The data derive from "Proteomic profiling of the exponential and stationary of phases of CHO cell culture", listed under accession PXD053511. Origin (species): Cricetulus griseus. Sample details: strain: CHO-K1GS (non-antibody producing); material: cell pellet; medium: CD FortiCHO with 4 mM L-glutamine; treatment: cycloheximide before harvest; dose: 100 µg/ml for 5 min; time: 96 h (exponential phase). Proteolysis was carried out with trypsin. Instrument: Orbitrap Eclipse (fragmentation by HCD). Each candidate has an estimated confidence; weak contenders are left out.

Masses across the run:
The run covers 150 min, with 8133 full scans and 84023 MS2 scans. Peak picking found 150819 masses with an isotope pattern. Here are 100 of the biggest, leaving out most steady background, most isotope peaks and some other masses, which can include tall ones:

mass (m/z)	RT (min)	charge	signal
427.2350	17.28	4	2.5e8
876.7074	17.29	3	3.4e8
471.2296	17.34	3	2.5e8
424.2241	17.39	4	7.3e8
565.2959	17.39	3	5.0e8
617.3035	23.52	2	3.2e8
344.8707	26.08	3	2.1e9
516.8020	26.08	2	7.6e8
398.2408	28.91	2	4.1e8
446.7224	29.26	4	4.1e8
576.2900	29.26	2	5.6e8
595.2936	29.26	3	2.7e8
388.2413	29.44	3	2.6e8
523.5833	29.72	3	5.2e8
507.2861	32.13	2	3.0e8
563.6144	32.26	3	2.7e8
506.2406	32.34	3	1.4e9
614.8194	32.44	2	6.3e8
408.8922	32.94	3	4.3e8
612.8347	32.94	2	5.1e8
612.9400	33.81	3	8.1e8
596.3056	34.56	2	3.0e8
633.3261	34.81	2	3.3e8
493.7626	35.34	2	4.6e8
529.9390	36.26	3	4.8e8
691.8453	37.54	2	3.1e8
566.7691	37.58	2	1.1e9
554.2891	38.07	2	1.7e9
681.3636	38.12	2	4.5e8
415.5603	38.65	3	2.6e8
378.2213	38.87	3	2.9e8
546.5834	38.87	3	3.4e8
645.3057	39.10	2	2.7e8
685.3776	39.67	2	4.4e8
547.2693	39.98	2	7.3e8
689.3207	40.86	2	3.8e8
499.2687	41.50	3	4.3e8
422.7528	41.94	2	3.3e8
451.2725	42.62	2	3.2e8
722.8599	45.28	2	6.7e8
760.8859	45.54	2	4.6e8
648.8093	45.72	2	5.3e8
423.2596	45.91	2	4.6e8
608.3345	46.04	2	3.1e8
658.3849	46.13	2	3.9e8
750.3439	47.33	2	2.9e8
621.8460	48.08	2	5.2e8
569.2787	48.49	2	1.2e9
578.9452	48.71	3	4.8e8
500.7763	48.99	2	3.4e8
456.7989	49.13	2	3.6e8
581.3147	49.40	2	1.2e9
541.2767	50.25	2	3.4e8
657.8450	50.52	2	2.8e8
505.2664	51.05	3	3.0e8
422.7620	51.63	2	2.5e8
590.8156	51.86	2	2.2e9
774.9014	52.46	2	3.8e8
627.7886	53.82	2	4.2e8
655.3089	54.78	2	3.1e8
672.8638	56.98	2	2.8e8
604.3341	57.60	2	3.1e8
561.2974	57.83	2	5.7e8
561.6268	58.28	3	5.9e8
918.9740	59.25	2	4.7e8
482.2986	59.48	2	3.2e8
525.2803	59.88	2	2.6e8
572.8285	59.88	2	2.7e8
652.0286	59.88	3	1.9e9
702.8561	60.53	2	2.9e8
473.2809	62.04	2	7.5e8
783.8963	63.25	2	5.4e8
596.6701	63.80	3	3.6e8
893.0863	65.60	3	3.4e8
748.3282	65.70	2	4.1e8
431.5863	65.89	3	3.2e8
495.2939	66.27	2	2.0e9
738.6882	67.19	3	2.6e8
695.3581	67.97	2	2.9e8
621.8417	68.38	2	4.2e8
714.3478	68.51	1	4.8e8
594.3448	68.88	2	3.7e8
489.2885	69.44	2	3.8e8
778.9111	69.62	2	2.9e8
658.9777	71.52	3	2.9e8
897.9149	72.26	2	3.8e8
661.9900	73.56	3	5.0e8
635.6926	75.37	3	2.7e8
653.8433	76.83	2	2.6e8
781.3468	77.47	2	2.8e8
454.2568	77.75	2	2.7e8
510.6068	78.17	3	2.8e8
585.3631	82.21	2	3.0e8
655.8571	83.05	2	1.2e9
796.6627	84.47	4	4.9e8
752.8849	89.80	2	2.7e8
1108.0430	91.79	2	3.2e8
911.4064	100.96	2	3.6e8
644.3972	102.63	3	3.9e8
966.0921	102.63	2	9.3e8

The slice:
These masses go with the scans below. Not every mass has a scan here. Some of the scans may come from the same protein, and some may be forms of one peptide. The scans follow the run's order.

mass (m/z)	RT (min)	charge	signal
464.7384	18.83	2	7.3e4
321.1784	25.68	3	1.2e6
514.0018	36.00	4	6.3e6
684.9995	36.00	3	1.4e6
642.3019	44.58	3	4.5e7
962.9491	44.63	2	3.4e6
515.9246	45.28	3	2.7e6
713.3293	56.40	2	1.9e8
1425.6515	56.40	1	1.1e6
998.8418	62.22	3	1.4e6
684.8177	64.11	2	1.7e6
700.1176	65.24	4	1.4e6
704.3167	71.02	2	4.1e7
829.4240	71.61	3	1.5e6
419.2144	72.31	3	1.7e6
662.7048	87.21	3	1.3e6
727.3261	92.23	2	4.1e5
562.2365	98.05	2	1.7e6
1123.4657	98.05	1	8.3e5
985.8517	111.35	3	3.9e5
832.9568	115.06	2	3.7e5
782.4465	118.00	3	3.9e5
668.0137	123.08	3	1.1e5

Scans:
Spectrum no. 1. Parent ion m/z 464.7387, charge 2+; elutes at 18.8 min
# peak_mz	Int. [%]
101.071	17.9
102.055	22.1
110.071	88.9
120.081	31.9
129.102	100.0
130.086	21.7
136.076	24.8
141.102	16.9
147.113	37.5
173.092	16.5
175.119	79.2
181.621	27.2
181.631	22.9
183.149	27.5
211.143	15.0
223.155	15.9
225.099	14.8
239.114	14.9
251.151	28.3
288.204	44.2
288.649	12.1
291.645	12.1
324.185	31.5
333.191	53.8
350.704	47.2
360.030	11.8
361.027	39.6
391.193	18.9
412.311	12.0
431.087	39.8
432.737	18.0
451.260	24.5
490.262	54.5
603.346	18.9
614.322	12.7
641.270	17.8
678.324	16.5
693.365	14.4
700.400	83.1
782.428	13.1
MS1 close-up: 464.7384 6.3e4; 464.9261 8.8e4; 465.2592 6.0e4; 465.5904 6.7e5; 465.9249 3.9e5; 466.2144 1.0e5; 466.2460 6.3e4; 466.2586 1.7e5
Peak annotations: {"175.119": "y1 +R", "288.204": "y2 +L", "678.324": "y5 +M(+15.99)QD", "251.151": "b2 +HL", "641.270": "b5 +M(+15.99)QD", "614.322": "y5-CH4SO", "223.155": "a2", "432.737": "p-CH4SO++", "101.071": "imm(Q)", "110.071": "imm(H)"}
Leading candidate: HLM(+15.99)QDLR [0.60]; alternatively another sequence or form [0.40]
Likely also present: HSKPGSVPIVSER/3 at m/z 464.93, with b2 225.099, y3 391.193, y4 490.262, y5 603.346, b7 693.365, y6 700.400

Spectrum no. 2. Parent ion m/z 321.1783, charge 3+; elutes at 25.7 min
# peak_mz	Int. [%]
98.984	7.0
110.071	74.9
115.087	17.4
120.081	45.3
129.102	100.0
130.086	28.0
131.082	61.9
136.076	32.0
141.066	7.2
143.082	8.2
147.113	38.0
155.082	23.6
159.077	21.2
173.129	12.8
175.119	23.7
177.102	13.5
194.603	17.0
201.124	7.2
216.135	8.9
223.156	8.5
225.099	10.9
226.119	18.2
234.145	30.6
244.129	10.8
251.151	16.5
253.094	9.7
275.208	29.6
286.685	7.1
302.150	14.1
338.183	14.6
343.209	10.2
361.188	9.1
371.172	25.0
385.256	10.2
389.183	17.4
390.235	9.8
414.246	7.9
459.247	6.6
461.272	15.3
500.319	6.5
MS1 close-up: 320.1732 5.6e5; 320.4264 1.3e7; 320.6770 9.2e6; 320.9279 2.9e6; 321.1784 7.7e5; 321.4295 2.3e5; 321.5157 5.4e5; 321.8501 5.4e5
Peak annotations: nothing assigned
Leading candidate: unassigned

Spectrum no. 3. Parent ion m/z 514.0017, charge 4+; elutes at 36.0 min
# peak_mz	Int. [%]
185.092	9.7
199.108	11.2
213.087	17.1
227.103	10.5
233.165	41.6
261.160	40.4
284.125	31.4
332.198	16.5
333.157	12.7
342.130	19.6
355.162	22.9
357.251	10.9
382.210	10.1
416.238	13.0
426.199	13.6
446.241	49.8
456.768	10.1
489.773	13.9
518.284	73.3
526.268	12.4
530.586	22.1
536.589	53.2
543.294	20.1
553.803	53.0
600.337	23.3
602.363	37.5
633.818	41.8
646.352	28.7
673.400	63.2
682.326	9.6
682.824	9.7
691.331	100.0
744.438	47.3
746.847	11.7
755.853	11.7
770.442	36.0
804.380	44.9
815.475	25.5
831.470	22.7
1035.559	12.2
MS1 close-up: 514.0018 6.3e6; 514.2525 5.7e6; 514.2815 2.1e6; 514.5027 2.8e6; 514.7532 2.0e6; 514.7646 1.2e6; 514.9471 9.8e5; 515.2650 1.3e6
Peak annotations: {"646.352": "y6", "831.470": "y8 +GK", "416.238": "y8++", "489.773": "y9++ +F", "1035.559": "y10 +G", "518.284": "y10++", "553.803": "y11++ +A", "633.818": "y12++ +C(+57.02)", "691.331": "y13++ +D", "755.853": "y14++ +E", "804.380": "y15++ +P", "536.589": "y15+++", "261.160": "b2 +IF", "332.198": "b3 +A", "446.241": "b4 +N", "543.294": "b5 +P", "682.326": "y13-H2O++", "682.824": "y13-NH3++", "746.847": "y14-H2O++", "526.268": "b5-NH3", "233.165": "a2", "199.108": "int(PE-CO)", "227.103": "int(PE)", "333.157": "int(FAN)", "342.130": "int(PED)"}
Leading candidate: IFANPEDC(+57.02)AGFGKGENAKK [0.99]

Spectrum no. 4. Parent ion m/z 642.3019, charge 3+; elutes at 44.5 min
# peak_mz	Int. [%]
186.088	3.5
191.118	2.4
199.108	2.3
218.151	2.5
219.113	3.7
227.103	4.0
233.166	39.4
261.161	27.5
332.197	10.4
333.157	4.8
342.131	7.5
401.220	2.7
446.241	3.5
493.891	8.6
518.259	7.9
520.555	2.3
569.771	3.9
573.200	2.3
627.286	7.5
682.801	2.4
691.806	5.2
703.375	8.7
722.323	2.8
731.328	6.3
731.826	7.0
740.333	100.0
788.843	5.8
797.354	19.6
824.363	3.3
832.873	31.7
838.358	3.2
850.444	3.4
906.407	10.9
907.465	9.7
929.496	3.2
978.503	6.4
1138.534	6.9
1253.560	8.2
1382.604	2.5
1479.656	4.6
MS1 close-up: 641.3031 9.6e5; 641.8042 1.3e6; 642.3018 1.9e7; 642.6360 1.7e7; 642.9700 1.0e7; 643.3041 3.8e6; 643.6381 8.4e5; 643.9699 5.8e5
Relative to scan 3, the neutral mass is about 128.09 Da lighter. The peaks in common include that scan's b2, b3 and b4. Shifted by that mass, divided by the ion's charge: scan 3's y6 to 518.259 (y5 here), y8 to 703.375 (y7 here), y10 to 907.465 (y9 here), y12++ to 569.771 (y11++ here), y13++ to 627.286 (y12++ here).
Peak annotations: {"218.151": "y2 +AK", "518.259": "y5 +GEN", "703.375": "y7 +GK", "850.444": "y8 +F", "907.465": "y9 +G", "978.503": "y10 +A", "1138.534": "y11 +C(+57.02)", "569.771": "y11++", "1253.560": "y12 +D", "627.286": "y12++", "1382.604": "y13 +E", "691.806": "y13++", "1479.656": "y14 +P", "740.333": "y14++", "832.873": "y16++ +AN", "906.407": "y17++ +F", "261.161": "b2 +IF", "332.197": "b3 +A", "446.241": "b4 +N", "797.354": "b15++", "682.801": "y13-H2O++", "731.328": "y14-H2O++", "731.826": "y14-NH3++", "824.363": "y16-NH3++", "788.843": "b15-NH3++", "233.166": "a2", "186.088": "int(AN)", "191.118": "int(FA-CO)", "199.108": "int(PE-CO)", "219.113": "int(FA)", "227.103": "int(PE)", "333.157": "int(FAN)", "342.131": "int(PED)", "573.200": "int(PEDC(+57.02)A)"}
Leading candidate: IFANPEDC(+57.02)AGFGKGENAK [0.99]

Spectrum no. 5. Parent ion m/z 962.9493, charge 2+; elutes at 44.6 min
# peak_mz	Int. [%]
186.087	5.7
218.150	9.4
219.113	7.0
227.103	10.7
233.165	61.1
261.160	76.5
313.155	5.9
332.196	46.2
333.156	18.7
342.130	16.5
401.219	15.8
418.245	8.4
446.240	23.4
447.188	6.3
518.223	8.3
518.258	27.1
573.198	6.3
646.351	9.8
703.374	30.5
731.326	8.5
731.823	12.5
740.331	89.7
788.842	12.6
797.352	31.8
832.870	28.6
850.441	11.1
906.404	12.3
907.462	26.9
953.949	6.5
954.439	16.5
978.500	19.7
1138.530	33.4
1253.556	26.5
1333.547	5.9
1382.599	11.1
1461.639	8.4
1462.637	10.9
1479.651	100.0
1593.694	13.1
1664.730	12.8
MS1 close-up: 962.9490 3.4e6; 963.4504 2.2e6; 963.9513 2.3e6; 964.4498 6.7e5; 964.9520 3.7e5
Same neutral mass as scan 4, at another charge and at about the same time. Shared peaks include that scan's y10, y11, y12, y13, y14, y14++, y16++ and y17++.
Peak annotations: {"218.150": "y2 +AK", "518.258": "y5 +GEN", "646.351": "y6 +K", "703.374": "y7 +G", "850.441": "y8 +F", "907.462": "y9 +G", "978.500": "y10 +A", "1138.530": "y11 +C(+57.02)", "1253.556": "y12 +D", "1382.599": "y13 +E", "1479.651": "y14 +P", "740.331": "y14++", "1664.730": "y16 +AN", "832.870": "y16++", "906.404": "y17++ +F", "261.160": "b2 +IF", "332.196": "b3 +A", "446.240": "b4 +N", "1593.694": "b15", "797.352": "b15++", "1461.639": "y14-H2O", "1462.637": "y14-NH3", "731.326": "y14-H2O++", "731.823": "y14-NH3++", "788.842": "b15-NH3++", "233.165": "a2", "418.245": "a4", "953.949": "p-H2O++", "954.439": "p-NH3++", "186.087": "int(AN)", "219.113": "int(FA)", "227.103": "int(PE)", "333.156": "int(FAN)", "342.130": "int(PED)", "573.198": "int(PEDC(+57.02)A)"}
Leading candidate: IFANPEDC(+57.02)AGFGKGENAK [0.99]

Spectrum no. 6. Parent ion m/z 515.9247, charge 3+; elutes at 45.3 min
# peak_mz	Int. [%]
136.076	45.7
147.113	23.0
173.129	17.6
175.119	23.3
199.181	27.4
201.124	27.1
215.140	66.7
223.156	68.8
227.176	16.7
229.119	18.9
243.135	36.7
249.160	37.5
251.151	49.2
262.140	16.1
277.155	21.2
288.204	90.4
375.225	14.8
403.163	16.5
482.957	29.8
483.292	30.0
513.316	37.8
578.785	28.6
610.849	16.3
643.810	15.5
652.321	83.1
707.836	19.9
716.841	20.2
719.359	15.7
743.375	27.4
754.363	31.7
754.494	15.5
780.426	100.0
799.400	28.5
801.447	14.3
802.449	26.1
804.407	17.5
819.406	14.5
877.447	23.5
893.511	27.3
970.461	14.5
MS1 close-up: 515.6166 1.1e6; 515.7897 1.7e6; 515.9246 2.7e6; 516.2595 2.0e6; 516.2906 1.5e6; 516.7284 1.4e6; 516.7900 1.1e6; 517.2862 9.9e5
Peak annotations: {"147.113": "y1 +K", "262.140": "y2 +D", "375.225": "y3 +L", "719.359": "y6 +TQD", "970.461": "y8 +NH", "578.785": "y10++ +SV", "652.321": "y11++ +F", "716.841": "y12++ +E", "243.135": "b2 +LE", "643.810": "y11-NH3++", "707.836": "y12-H2O++", "215.140": "a2"}
Leading candidate: LEFSVNHTQDLDK [0.99]

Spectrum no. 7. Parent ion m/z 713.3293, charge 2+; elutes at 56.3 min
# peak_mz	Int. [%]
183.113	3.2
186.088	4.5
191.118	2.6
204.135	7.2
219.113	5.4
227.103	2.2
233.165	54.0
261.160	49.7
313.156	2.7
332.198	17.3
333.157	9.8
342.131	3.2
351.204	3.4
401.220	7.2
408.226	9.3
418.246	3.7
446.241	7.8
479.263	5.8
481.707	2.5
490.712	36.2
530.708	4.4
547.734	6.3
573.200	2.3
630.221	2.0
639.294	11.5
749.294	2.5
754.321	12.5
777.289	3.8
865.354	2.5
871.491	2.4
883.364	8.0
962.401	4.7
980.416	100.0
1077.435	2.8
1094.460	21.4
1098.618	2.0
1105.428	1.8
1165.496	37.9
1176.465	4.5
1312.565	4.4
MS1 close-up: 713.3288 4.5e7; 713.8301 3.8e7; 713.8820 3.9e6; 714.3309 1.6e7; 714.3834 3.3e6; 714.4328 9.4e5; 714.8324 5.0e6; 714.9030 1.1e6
Compared with scan 4, the neutral mass is about 499.24 Da lighter. Recurring here: scan 4's b2, b3 and b4. Shifted by that mass: that scan's y7 to 204.135 (y2 here), y8 to 351.204 (y3 here), y9 to 408.226 (y4 here), y10 to 479.263 (y5 here), y11 to 639.294 (y6 here).
Peak annotations: {"204.135": "y2 +GK", "351.204": "y3 +F", "408.226": "y4 +G", "479.263": "y5 +A", "639.294": "y6 +C(+57.02)", "754.321": "y7 +D", "883.364": "y8 +E", "980.416": "y9 +P", "490.712": "y9++", "1094.460": "y10 +N", "547.734": "y10++", "1165.496": "y11 +A", "1312.565": "y12 +F", "261.160": "b2 +IF", "332.198": "b3 +A", "446.241": "b4 +N", "865.354": "y8-H2O", "962.401": "y9-H2O", "481.707": "y9-H2O++", "1077.435": "y10-NH3", "233.165": "a2", "418.246": "a4", "186.088": "int(AN)", "191.118": "int(FA-CO)", "219.113": "int(FA)", "227.103": "int(PE)", "333.157": "int(FAN)", "342.131": "int(PED)", "573.200": "int(PEDC(+57.02)A)", "630.221": "int(PEDC(+57.02)AG)"}
Leading candidate: IFANPEDC(+57.02)AGFGK [0.99]

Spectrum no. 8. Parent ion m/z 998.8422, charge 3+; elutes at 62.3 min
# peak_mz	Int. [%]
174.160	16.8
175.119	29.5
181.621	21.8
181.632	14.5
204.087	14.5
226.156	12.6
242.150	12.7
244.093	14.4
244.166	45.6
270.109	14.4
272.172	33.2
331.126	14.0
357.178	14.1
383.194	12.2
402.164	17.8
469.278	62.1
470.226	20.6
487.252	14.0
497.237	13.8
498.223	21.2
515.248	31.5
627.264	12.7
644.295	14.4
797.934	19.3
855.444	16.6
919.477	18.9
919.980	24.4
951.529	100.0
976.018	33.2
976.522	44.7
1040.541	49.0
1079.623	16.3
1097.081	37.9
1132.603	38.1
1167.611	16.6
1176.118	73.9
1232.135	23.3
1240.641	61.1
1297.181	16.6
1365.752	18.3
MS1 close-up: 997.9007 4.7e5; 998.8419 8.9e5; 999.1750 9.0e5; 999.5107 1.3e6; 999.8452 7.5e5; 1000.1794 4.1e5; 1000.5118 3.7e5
Peak annotations: {"244.166": "y2 +PK", "469.278": "y5 +PGA", "951.529": "y10", "1079.623": "y11 +K", "1365.752": "y14 +SAQ", "797.934": "y16++ +TQ", "855.444": "y17++ +D", "919.477": "y18++ +Q", "976.018": "y19++ +L", "1040.541": "y20++ +E", "1097.081": "y21++ +L", "1132.603": "y22++ +A", "1176.118": "y23++ +S", "1240.641": "y24++ +E", "1297.181": "y25++ +L", "402.164": "b4", "515.248": "b5 +L", "644.295": "b6 +E", "226.156": "y2-H2O", "1167.611": "y23-NH3++", "1232.135": "y24-NH3++", "270.109": "b3-H2O", "497.237": "b5-H2O", "498.223": "b5-NH3", "627.264": "b6-NH3", "487.252": "a5", "242.150": "int(LQ)", "244.093": "int(EN)", "331.126": "int(SEN)", "357.178": "int(ENL)", "919.980": "y18++ isotope", "976.522": "y19++ isotope"}
Leading candidate: ASENLESALELQDTQSAQKPGLSQPGAPK [0.99]

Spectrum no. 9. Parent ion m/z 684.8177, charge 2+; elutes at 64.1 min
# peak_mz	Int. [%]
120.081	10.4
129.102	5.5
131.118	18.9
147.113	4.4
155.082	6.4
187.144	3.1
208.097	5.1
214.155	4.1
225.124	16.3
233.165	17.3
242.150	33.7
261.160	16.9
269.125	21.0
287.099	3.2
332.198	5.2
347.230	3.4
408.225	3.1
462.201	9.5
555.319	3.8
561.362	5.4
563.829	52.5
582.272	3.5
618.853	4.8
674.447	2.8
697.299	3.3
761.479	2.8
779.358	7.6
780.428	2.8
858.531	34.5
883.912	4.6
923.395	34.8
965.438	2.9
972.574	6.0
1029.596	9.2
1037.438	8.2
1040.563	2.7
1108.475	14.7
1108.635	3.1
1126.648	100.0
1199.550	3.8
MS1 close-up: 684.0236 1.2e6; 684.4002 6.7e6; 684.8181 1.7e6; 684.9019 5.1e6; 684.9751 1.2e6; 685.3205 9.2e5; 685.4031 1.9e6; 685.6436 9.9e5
Compared with scan 7, the neutral mass is about 57.02 Da lighter. The peaks in common include that scan's b2, b3 and y4. Shifted by that mass, divided by the ion's charge: scan 7's y2 to 147.113 (y1 here), y6 to 582.272, y7 to 697.299, y9 to 923.395, y9++ to 462.201.
Peak annotations: {"147.113": "y1 +K", "408.225": "y4 +GFG", "582.272": "y6 +CA", "697.299": "y7 +D", "923.395": "y9 +PE", "462.201": "y9++", "1037.438": "y10 +N", "1108.475": "y11 +A", "261.160": "b2 +IF", "332.198": "b3 +A", "129.102": "y1-H2O", "233.165": "a2", "120.081": "imm(F)"}
Leading candidate: IFANPEDCAGFGK [0.99]

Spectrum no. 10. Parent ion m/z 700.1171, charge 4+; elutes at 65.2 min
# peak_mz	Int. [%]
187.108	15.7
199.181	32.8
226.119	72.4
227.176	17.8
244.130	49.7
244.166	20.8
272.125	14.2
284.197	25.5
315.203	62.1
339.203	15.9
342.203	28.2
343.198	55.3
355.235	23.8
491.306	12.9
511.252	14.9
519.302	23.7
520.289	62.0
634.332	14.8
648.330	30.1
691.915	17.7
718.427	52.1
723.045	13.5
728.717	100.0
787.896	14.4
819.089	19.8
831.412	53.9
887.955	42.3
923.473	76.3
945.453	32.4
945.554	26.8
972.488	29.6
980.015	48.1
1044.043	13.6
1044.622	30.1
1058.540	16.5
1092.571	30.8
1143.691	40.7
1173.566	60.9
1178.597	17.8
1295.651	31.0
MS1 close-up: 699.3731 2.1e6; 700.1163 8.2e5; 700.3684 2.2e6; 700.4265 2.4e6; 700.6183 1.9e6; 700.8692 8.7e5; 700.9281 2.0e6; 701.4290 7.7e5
Peak annotations: {"520.289": "y5", "634.332": "y6 +N", "1295.651": "y13", "648.330": "y13++", "787.896": "y16++ +AAH", "831.412": "y17++ +S", "887.955": "y18++ +L", "923.473": "y19++ +A", "980.015": "y20++ +L", "1044.043": "y21++ +Q", "1092.571": "y22++ +P", "728.717": "y22+++", "1178.597": "y24++ +GD", "819.089": "y25+++ +V", "187.108": "b2 +VS", "244.130": "b3 +G", "343.198": "b4 +V", "226.119": "b3-H2O", "315.203": "a4", "272.125": "int(VGD)", "339.203": "int(PQL)"}
Leading candidate: VSGVVGDPQLALSAAHPGLGEAHNPPGHL [0.99]
Likely also present: LLDINDEETLPK/2 at m/z 700.37, with b2 227.176, y2 244.166, b3 342.203, y8 945.453, y9 1058.540, y10 1173.566

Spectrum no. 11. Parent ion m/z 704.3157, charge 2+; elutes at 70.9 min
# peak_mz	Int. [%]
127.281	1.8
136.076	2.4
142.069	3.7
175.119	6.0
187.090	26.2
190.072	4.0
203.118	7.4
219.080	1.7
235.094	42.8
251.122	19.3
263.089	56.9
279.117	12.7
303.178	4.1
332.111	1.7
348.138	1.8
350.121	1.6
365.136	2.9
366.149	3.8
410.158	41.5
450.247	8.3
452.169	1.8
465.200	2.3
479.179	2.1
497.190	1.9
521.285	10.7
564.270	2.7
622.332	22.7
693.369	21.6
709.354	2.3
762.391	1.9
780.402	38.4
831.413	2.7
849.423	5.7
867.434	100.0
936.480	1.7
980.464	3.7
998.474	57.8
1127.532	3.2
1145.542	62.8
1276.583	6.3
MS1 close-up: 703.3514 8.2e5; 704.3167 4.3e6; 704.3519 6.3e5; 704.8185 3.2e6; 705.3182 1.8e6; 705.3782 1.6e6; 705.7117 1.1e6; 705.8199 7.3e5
Peak annotations: {"175.119": "y1 +R", "303.178": "y2 +Q", "450.247": "y3 +F", "521.285": "y4 +A", "622.332": "y5 +T", "693.369": "y6 +A", "780.402": "y7 +S", "867.434": "y8 +S", "998.474": "y9 +M", "1145.542": "y10 +F", "1276.583": "y11 +M", "263.089": "b2 +MM", "410.158": "b3 +F", "762.391": "y7-H2O", "849.423": "y8-H2O", "980.464": "y9-H2O", "1127.532": "y10-H2O", "564.270": "y10-H2O++", "235.094": "a2", "219.080": "int(MS)", "251.122": "int(MF-CO)", "279.117": "int(MF)", "348.138": "int(FMS-H2O)", "366.149": "int(FMS)", "497.190": "int(MFMS)"}
Leading candidate: MMFMSSATAFQR [0.99]

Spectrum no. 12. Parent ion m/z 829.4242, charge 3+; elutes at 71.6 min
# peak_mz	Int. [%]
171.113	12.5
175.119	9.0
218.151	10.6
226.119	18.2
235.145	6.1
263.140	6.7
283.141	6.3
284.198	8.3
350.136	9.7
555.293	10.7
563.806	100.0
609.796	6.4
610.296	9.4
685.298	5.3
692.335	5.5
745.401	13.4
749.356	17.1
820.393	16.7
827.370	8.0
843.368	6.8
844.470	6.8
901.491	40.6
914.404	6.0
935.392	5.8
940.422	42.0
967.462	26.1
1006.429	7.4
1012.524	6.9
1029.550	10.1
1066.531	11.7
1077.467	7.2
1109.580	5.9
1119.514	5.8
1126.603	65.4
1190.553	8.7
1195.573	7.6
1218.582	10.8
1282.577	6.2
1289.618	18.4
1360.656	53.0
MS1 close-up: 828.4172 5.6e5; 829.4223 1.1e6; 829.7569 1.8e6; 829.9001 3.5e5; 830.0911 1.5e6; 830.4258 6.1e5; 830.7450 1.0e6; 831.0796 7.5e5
Peak annotations: {"218.151": "y2 +AK", "745.401": "y6", "844.470": "y7 +V", "901.491": "y8 +G", "1029.550": "y9 +Q", "1126.603": "y10 +P", "563.806": "y10++", "171.113": "b2 +VA", "284.198": "b3 +I", "1218.582": "b11", "609.796": "b11++", "1289.618": "b12 +A", "1360.656": "b13 +A", "1012.524": "y9-NH3", "1109.580": "y10-NH3", "555.293": "y10-NH3++", "226.119": "int(PQ)", "283.141": "int(PQG)", "610.296": "int(PQGVNN)", "685.298": "int(PHTAYD)"}
Leading candidate: VAIYSPHTAYDAAPQGVNNWLAK [0.90]
Likely also present: YDALEVFAGSGTSGQR/2 at m/z 829.40, with y1 175.119, b3 350.136, y7 692.335, y8 749.356, y9 820.393, y10 967.462, y11 1066.531, y12 1195.573

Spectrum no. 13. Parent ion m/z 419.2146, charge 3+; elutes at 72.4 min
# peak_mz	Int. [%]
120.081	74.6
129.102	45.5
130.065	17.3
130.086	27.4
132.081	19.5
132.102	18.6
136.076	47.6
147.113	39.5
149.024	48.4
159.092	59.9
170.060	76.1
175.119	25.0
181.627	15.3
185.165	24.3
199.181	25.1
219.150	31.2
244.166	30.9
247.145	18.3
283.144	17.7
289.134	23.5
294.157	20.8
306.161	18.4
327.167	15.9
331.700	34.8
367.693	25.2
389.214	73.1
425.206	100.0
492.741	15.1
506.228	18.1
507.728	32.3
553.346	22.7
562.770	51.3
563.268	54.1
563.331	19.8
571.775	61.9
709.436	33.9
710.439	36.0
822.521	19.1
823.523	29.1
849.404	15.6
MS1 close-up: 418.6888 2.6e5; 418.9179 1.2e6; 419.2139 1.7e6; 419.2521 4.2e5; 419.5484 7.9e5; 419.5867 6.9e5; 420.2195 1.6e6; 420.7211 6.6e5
Peak annotations: {"147.113": "y1 +K", "244.166": "y2 +P", "571.775": "y9++", "849.404": "b7", "129.102": "y1-H2O", "130.086": "y1-NH3", "506.228": "y8-H2O++", "562.770": "y9-H2O++", "563.268": "y9-NH3++", "199.181": "a2", "136.076": "imm(Y)"}
Leading candidate: IIQLLDDYPK + a calcium ion in place of two protons (+37.947 Da) (site open) [0.40]; alternatively another sequence or form [0.60]

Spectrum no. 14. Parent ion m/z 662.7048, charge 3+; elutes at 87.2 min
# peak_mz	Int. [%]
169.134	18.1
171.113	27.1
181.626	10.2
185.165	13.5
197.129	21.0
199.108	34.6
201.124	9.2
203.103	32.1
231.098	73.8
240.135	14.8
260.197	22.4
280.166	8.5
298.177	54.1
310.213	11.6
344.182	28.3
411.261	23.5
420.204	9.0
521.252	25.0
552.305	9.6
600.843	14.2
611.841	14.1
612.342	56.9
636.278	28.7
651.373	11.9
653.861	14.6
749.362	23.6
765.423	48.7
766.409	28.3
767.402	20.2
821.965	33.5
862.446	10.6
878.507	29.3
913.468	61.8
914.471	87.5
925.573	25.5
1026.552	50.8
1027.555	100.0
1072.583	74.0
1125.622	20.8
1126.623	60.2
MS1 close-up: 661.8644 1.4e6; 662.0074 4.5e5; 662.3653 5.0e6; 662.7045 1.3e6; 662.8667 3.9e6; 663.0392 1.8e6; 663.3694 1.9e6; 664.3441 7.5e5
Peak annotations: {"420.204": "y4", "521.252": "y5 +T", "636.278": "y6 +D", "749.362": "y7 +L", "862.446": "y8 +L", "1072.583": "y10 +PL", "600.843": "y11++ +K", "765.423": "y14++ +SLE", "821.965": "y15++ +L", "878.507": "y16++ +I", "231.098": "b2 +TE", "344.182": "b3 +I", "203.103": "a2"}
Leading candidate: TEILSLEKPLLLDTGMGR [0.99]
Likely also present: TPVLFDVYEIK/2 at m/z 662.37, with b2 199.108, y2 260.197, b3 298.177, b4 411.261, y4 552.305, y5 651.373, y7 913.468, y8 1026.552, y9 1125.622

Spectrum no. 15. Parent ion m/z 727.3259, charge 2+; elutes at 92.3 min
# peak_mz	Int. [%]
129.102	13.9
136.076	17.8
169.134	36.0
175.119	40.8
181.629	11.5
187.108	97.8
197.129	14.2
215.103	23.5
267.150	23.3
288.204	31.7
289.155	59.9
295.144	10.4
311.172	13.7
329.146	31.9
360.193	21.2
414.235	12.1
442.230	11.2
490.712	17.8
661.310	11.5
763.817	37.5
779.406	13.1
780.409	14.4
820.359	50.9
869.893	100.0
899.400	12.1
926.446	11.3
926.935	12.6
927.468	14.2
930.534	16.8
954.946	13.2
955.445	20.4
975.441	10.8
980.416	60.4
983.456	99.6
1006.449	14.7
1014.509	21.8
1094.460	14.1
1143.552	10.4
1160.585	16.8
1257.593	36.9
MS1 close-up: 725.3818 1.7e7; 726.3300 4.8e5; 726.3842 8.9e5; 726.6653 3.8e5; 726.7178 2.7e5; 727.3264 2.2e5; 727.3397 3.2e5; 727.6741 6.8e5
Peak annotations: {"980.416": "y9", "490.712": "y9++", "1094.460": "y10 +N", "289.155": "b2 +(+27.99)-IF", "360.193": "b3 +A", "129.102": "y1-H2O", "187.108": "y2-NH3"}
Leading candidate: (+27.99)-IFANPEDC(+57.02)AGFGK [0.35]; alternatively another sequence or form [0.65]

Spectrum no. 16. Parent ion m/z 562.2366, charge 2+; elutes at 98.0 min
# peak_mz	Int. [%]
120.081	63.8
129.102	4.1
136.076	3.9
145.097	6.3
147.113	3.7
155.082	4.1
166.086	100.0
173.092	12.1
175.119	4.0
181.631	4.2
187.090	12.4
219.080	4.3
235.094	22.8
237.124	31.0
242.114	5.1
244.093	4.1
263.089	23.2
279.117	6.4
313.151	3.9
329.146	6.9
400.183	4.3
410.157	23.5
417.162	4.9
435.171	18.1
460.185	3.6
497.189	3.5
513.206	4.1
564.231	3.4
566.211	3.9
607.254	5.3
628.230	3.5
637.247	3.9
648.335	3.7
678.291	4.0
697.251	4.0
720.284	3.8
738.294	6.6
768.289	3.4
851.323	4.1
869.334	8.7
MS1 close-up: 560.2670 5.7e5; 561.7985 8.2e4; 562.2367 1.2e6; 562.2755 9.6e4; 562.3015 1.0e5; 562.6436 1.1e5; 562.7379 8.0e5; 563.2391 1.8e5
Against scan 11, the neutral mass is about 284.16 Da lighter. Recurring here: scan 11's b2 and b3. Shifted by that mass: that scan's y3 to 166.086 (y1 here), y4 to 237.124 (y2 here).
Peak annotations: {"166.086": "y1 +F", "237.124": "y2 +A", "263.089": "b2 +MM", "410.157": "b3 +F", "628.230": "b5 +MS", "697.251": "b6-H2O", "768.289": "b7-H2O", "869.334": "b8-H2O", "235.094": "a2", "145.097": "int(AT-CO)", "155.082": "int(AT-H2O)", "173.092": "int(AT)", "219.080": "int(MS)", "279.117": "int(MF)", "497.189": "int(MFMS)", "120.081": "imm(F)"}
Leading candidate: MMFMSSATAF [0.99]

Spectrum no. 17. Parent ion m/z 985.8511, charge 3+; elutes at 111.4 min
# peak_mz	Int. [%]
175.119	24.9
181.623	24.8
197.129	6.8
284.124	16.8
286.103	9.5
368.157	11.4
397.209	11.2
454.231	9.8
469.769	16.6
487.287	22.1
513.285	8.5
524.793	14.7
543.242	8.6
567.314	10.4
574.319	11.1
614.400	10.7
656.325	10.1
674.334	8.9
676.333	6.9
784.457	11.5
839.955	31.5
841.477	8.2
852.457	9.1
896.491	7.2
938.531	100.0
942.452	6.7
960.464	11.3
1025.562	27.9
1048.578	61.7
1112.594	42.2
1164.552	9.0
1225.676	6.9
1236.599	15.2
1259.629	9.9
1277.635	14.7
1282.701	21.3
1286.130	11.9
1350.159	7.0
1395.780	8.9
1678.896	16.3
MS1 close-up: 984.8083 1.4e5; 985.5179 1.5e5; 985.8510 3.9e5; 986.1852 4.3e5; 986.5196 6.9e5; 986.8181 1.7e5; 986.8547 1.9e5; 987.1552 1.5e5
Peak annotations: {"487.287": "y5", "574.319": "y6 +S", "784.457": "y8 +PL", "841.477": "y9 +G", "938.531": "y10 +P", "469.769": "y10++", "1025.562": "y11 +S", "513.285": "y11++", "1112.594": "y12 +S", "1225.676": "y13 +L", "1282.701": "y14 +G", "1395.780": "y15 +L", "1678.896": "y18 +PGE", "839.955": "y18++", "896.491": "y19++ +L", "674.334": "b7", "960.464": "b10 +SQA", "1164.552": "b12 +GF", "1277.635": "b13 +L", "286.103": "b3-H2O", "543.242": "b6-H2O", "656.325": "b7-H2O", "942.452": "b10-H2O", "1259.629": "b13-H2O", "284.124": "int(PGE)", "397.209": "int(LPGE)", "454.231": "int(PGELG)", "567.314": "int(PGELGL)"}
Leading candidate: DTSVSALSQAGFLPGELGLSSPGPLSPSGVK [0.90]

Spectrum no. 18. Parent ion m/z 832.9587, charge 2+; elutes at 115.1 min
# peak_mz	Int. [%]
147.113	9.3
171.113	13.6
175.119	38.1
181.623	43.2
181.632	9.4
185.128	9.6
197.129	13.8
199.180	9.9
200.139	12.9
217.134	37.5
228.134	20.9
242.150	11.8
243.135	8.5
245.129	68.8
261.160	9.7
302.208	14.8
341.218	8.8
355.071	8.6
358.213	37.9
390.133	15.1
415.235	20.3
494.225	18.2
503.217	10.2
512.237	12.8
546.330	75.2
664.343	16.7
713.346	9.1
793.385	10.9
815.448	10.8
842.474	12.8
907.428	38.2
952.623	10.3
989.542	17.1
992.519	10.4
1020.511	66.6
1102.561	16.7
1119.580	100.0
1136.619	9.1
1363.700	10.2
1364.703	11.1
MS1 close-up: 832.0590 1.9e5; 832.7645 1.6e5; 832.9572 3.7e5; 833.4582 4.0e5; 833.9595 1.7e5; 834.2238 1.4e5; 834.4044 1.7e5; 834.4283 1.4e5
Peak annotations: {"302.208": "y3 +LGI", "546.330": "y5 +PF", "664.343": "b6", "793.385": "b7 +E", "907.428": "b8 +N", "1020.511": "b9 +I", "1119.580": "b10 +V", "1363.700": "b12 +PF", "171.113": "y2-H2O", "1102.561": "b10-NH3", "992.519": "a9", "358.213": "int(PFL)", "415.235": "int(PFLG)", "1364.703": "b12 isotope"}
Leading candidate: AHLNDIENIVPFLGI [0.90]

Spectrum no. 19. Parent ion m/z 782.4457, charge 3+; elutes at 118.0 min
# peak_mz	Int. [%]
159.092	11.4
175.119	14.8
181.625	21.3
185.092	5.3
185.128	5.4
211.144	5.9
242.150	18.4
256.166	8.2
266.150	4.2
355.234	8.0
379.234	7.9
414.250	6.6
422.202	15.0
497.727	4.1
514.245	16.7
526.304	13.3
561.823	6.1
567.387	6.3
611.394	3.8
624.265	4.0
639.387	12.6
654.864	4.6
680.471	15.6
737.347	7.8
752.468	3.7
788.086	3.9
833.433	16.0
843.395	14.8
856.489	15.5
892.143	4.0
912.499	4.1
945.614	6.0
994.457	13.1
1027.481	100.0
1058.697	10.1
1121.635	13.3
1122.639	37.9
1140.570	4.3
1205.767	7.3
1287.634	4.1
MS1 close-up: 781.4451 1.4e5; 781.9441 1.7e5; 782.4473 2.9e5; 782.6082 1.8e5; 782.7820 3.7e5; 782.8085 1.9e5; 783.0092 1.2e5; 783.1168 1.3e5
Peak annotations: {"175.119": "y1 +R", "843.395": "y7", "422.202": "y7++", "1027.481": "y9 +PS", "514.245": "y9++", "1140.570": "y10 +I", "1287.634": "y11 +F", "833.433": "y15++", "242.150": "b2 +LQ", "355.234": "b3 +L", "567.387": "b5 +VL", "680.471": "b6 +L", "945.614": "b9 +PPA", "1058.697": "b10 +L", "1205.767": "b11 +F", "185.092": "int(PS)", "185.128": "int(AL)", "211.144": "int(LP)", "266.150": "int(PPA)", "379.234": "int(LPPA)", "526.304": "int(PPALF)", "639.387": "int(PPALFI)"}
Leading candidate: LQLVLLPPALFIPSPENEAQR [0.99]

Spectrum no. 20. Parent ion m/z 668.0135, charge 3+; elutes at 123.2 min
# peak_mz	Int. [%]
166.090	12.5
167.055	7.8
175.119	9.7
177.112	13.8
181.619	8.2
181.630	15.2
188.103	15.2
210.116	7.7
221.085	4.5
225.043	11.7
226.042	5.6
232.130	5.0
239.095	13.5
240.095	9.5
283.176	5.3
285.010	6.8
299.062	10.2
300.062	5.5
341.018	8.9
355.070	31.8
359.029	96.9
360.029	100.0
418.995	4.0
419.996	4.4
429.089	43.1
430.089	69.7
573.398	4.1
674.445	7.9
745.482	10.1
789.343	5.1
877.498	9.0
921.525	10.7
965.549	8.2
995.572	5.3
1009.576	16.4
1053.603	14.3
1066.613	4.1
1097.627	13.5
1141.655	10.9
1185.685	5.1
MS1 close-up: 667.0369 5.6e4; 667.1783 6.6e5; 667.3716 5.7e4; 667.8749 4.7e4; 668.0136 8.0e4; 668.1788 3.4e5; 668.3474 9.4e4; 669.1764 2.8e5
Peak annotations: {"573.398": "y5", "674.445": "y6 +T", "745.482": "y7 +A", "995.572": "y9 +SY", "1066.613": "y10 +A", "789.343": "b7"}
Leading candidate: DNEVLM(+15.99)AFASYATIVLTK [0.90]

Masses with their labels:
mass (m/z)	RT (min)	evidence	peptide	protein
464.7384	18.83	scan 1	HLM(+15.99)QDLR (uncertain)	Brix1, if the peptide is right
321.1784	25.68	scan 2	unknown	-
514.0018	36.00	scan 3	IFANPEDC(+57.02)AGFGKGENAKK	Microsomal glutathione S-transferase 1 (A0A061HWY0)
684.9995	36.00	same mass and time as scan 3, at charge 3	IFANPEDC(+57.02)AGFGKGENAKK	Microsomal glutathione S-transferase 1 (A0A061HWY0)
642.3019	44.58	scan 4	IFANPEDC(+57.02)AGFGKGENAK	Microsomal glutathione S-transferase 1 (A0A061HWY0)
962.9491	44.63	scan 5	IFANPEDC(+57.02)AGFGKGENAK	Microsomal glutathione S-transferase 1 (A0A061HWY0)
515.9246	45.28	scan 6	LEFSVNHTQDLDK	Nif3l1
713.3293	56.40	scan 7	IFANPEDC(+57.02)AGFGK	Microsomal glutathione S-transferase 1 (A0A061HWY0)
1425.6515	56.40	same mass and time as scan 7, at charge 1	IFANPEDC(+57.02)AGFGK	Microsomal glutathione S-transferase 1 (A0A061HWY0)
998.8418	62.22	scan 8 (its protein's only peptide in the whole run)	ASENLESALELQDTQSAQKPGLSQPGAPK	Usp30 (rests on one peptide)
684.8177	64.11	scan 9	IFANPEDCAGFGK	Microsomal glutathione S-transferase 1 (A0A061HWY0)
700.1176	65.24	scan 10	VSGVVGDPQLALSAAHPGLGEAHNPPGHL	Tcf3
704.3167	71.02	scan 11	MMFMSSATAFQR	Microsomal glutathione S-transferase 1 (A0A061HWY0)
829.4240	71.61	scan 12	VAIYSPHTAYDAAPQGVNNWLAK	Nif3l1
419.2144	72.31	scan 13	IIQLLDDYPK with a calcium ion in place of two protons (+37.947 Da); the site is not settled (only a guess)	Rplp0, if the peptide is right
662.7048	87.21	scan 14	TEILSLEKPLLLDTGMGR	Nif3l1
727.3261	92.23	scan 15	(+27.99)-IFANPEDC(+57.02)AGFGK (only a guess)	Microsomal glutathione S-transferase 1 (A0A061HWY0), if the peptide is right
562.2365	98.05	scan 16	MMFMSSATAF	Microsomal glutathione S-transferase 1 (A0A061HWY0)
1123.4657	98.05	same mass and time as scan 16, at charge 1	MMFMSSATAF	Microsomal glutathione S-transferase 1 (A0A061HWY0)
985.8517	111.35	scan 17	DTSVSALSQAGFLPGELGLSSPGPLSPSGVK	Tcf3
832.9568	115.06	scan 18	AHLNDIENIVPFLGI	Microsomal glutathione S-transferase 1 (A0A061HWY0)
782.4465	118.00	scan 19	LQLVLLPPALFIPSPENEAQR	Dpp9
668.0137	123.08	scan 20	DNEVLM(+15.99)AFASYATIVLTK	Microsomal glutathione S-transferase 1 (A0A061HWY0)

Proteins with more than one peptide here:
- Scans 3, 4, 5, 7, 9, 11, 16, 18 and 20: 7 peptides of Microsomal glutathione S-transferase 1 (H671_8g19410, A0A061HWY0). These scans cover residues 100-129, 134-152 and 166-180 of its 246 residues. Scan 15 may belong here too.
- Scans 6, 12 and 14: 3 peptides of NIF3-like protein 1 (Nif3l1, G3HUK8). These scans cover residues 150-172, 198-210 and 264-281 of its 406 residues.
- Scans 10 and 17: 2 peptides of Transcription factor E2-alpha (Tcf3, A0A8C2LLP5). These scans cover residues 115-145 and 622-650 of its 650 residues.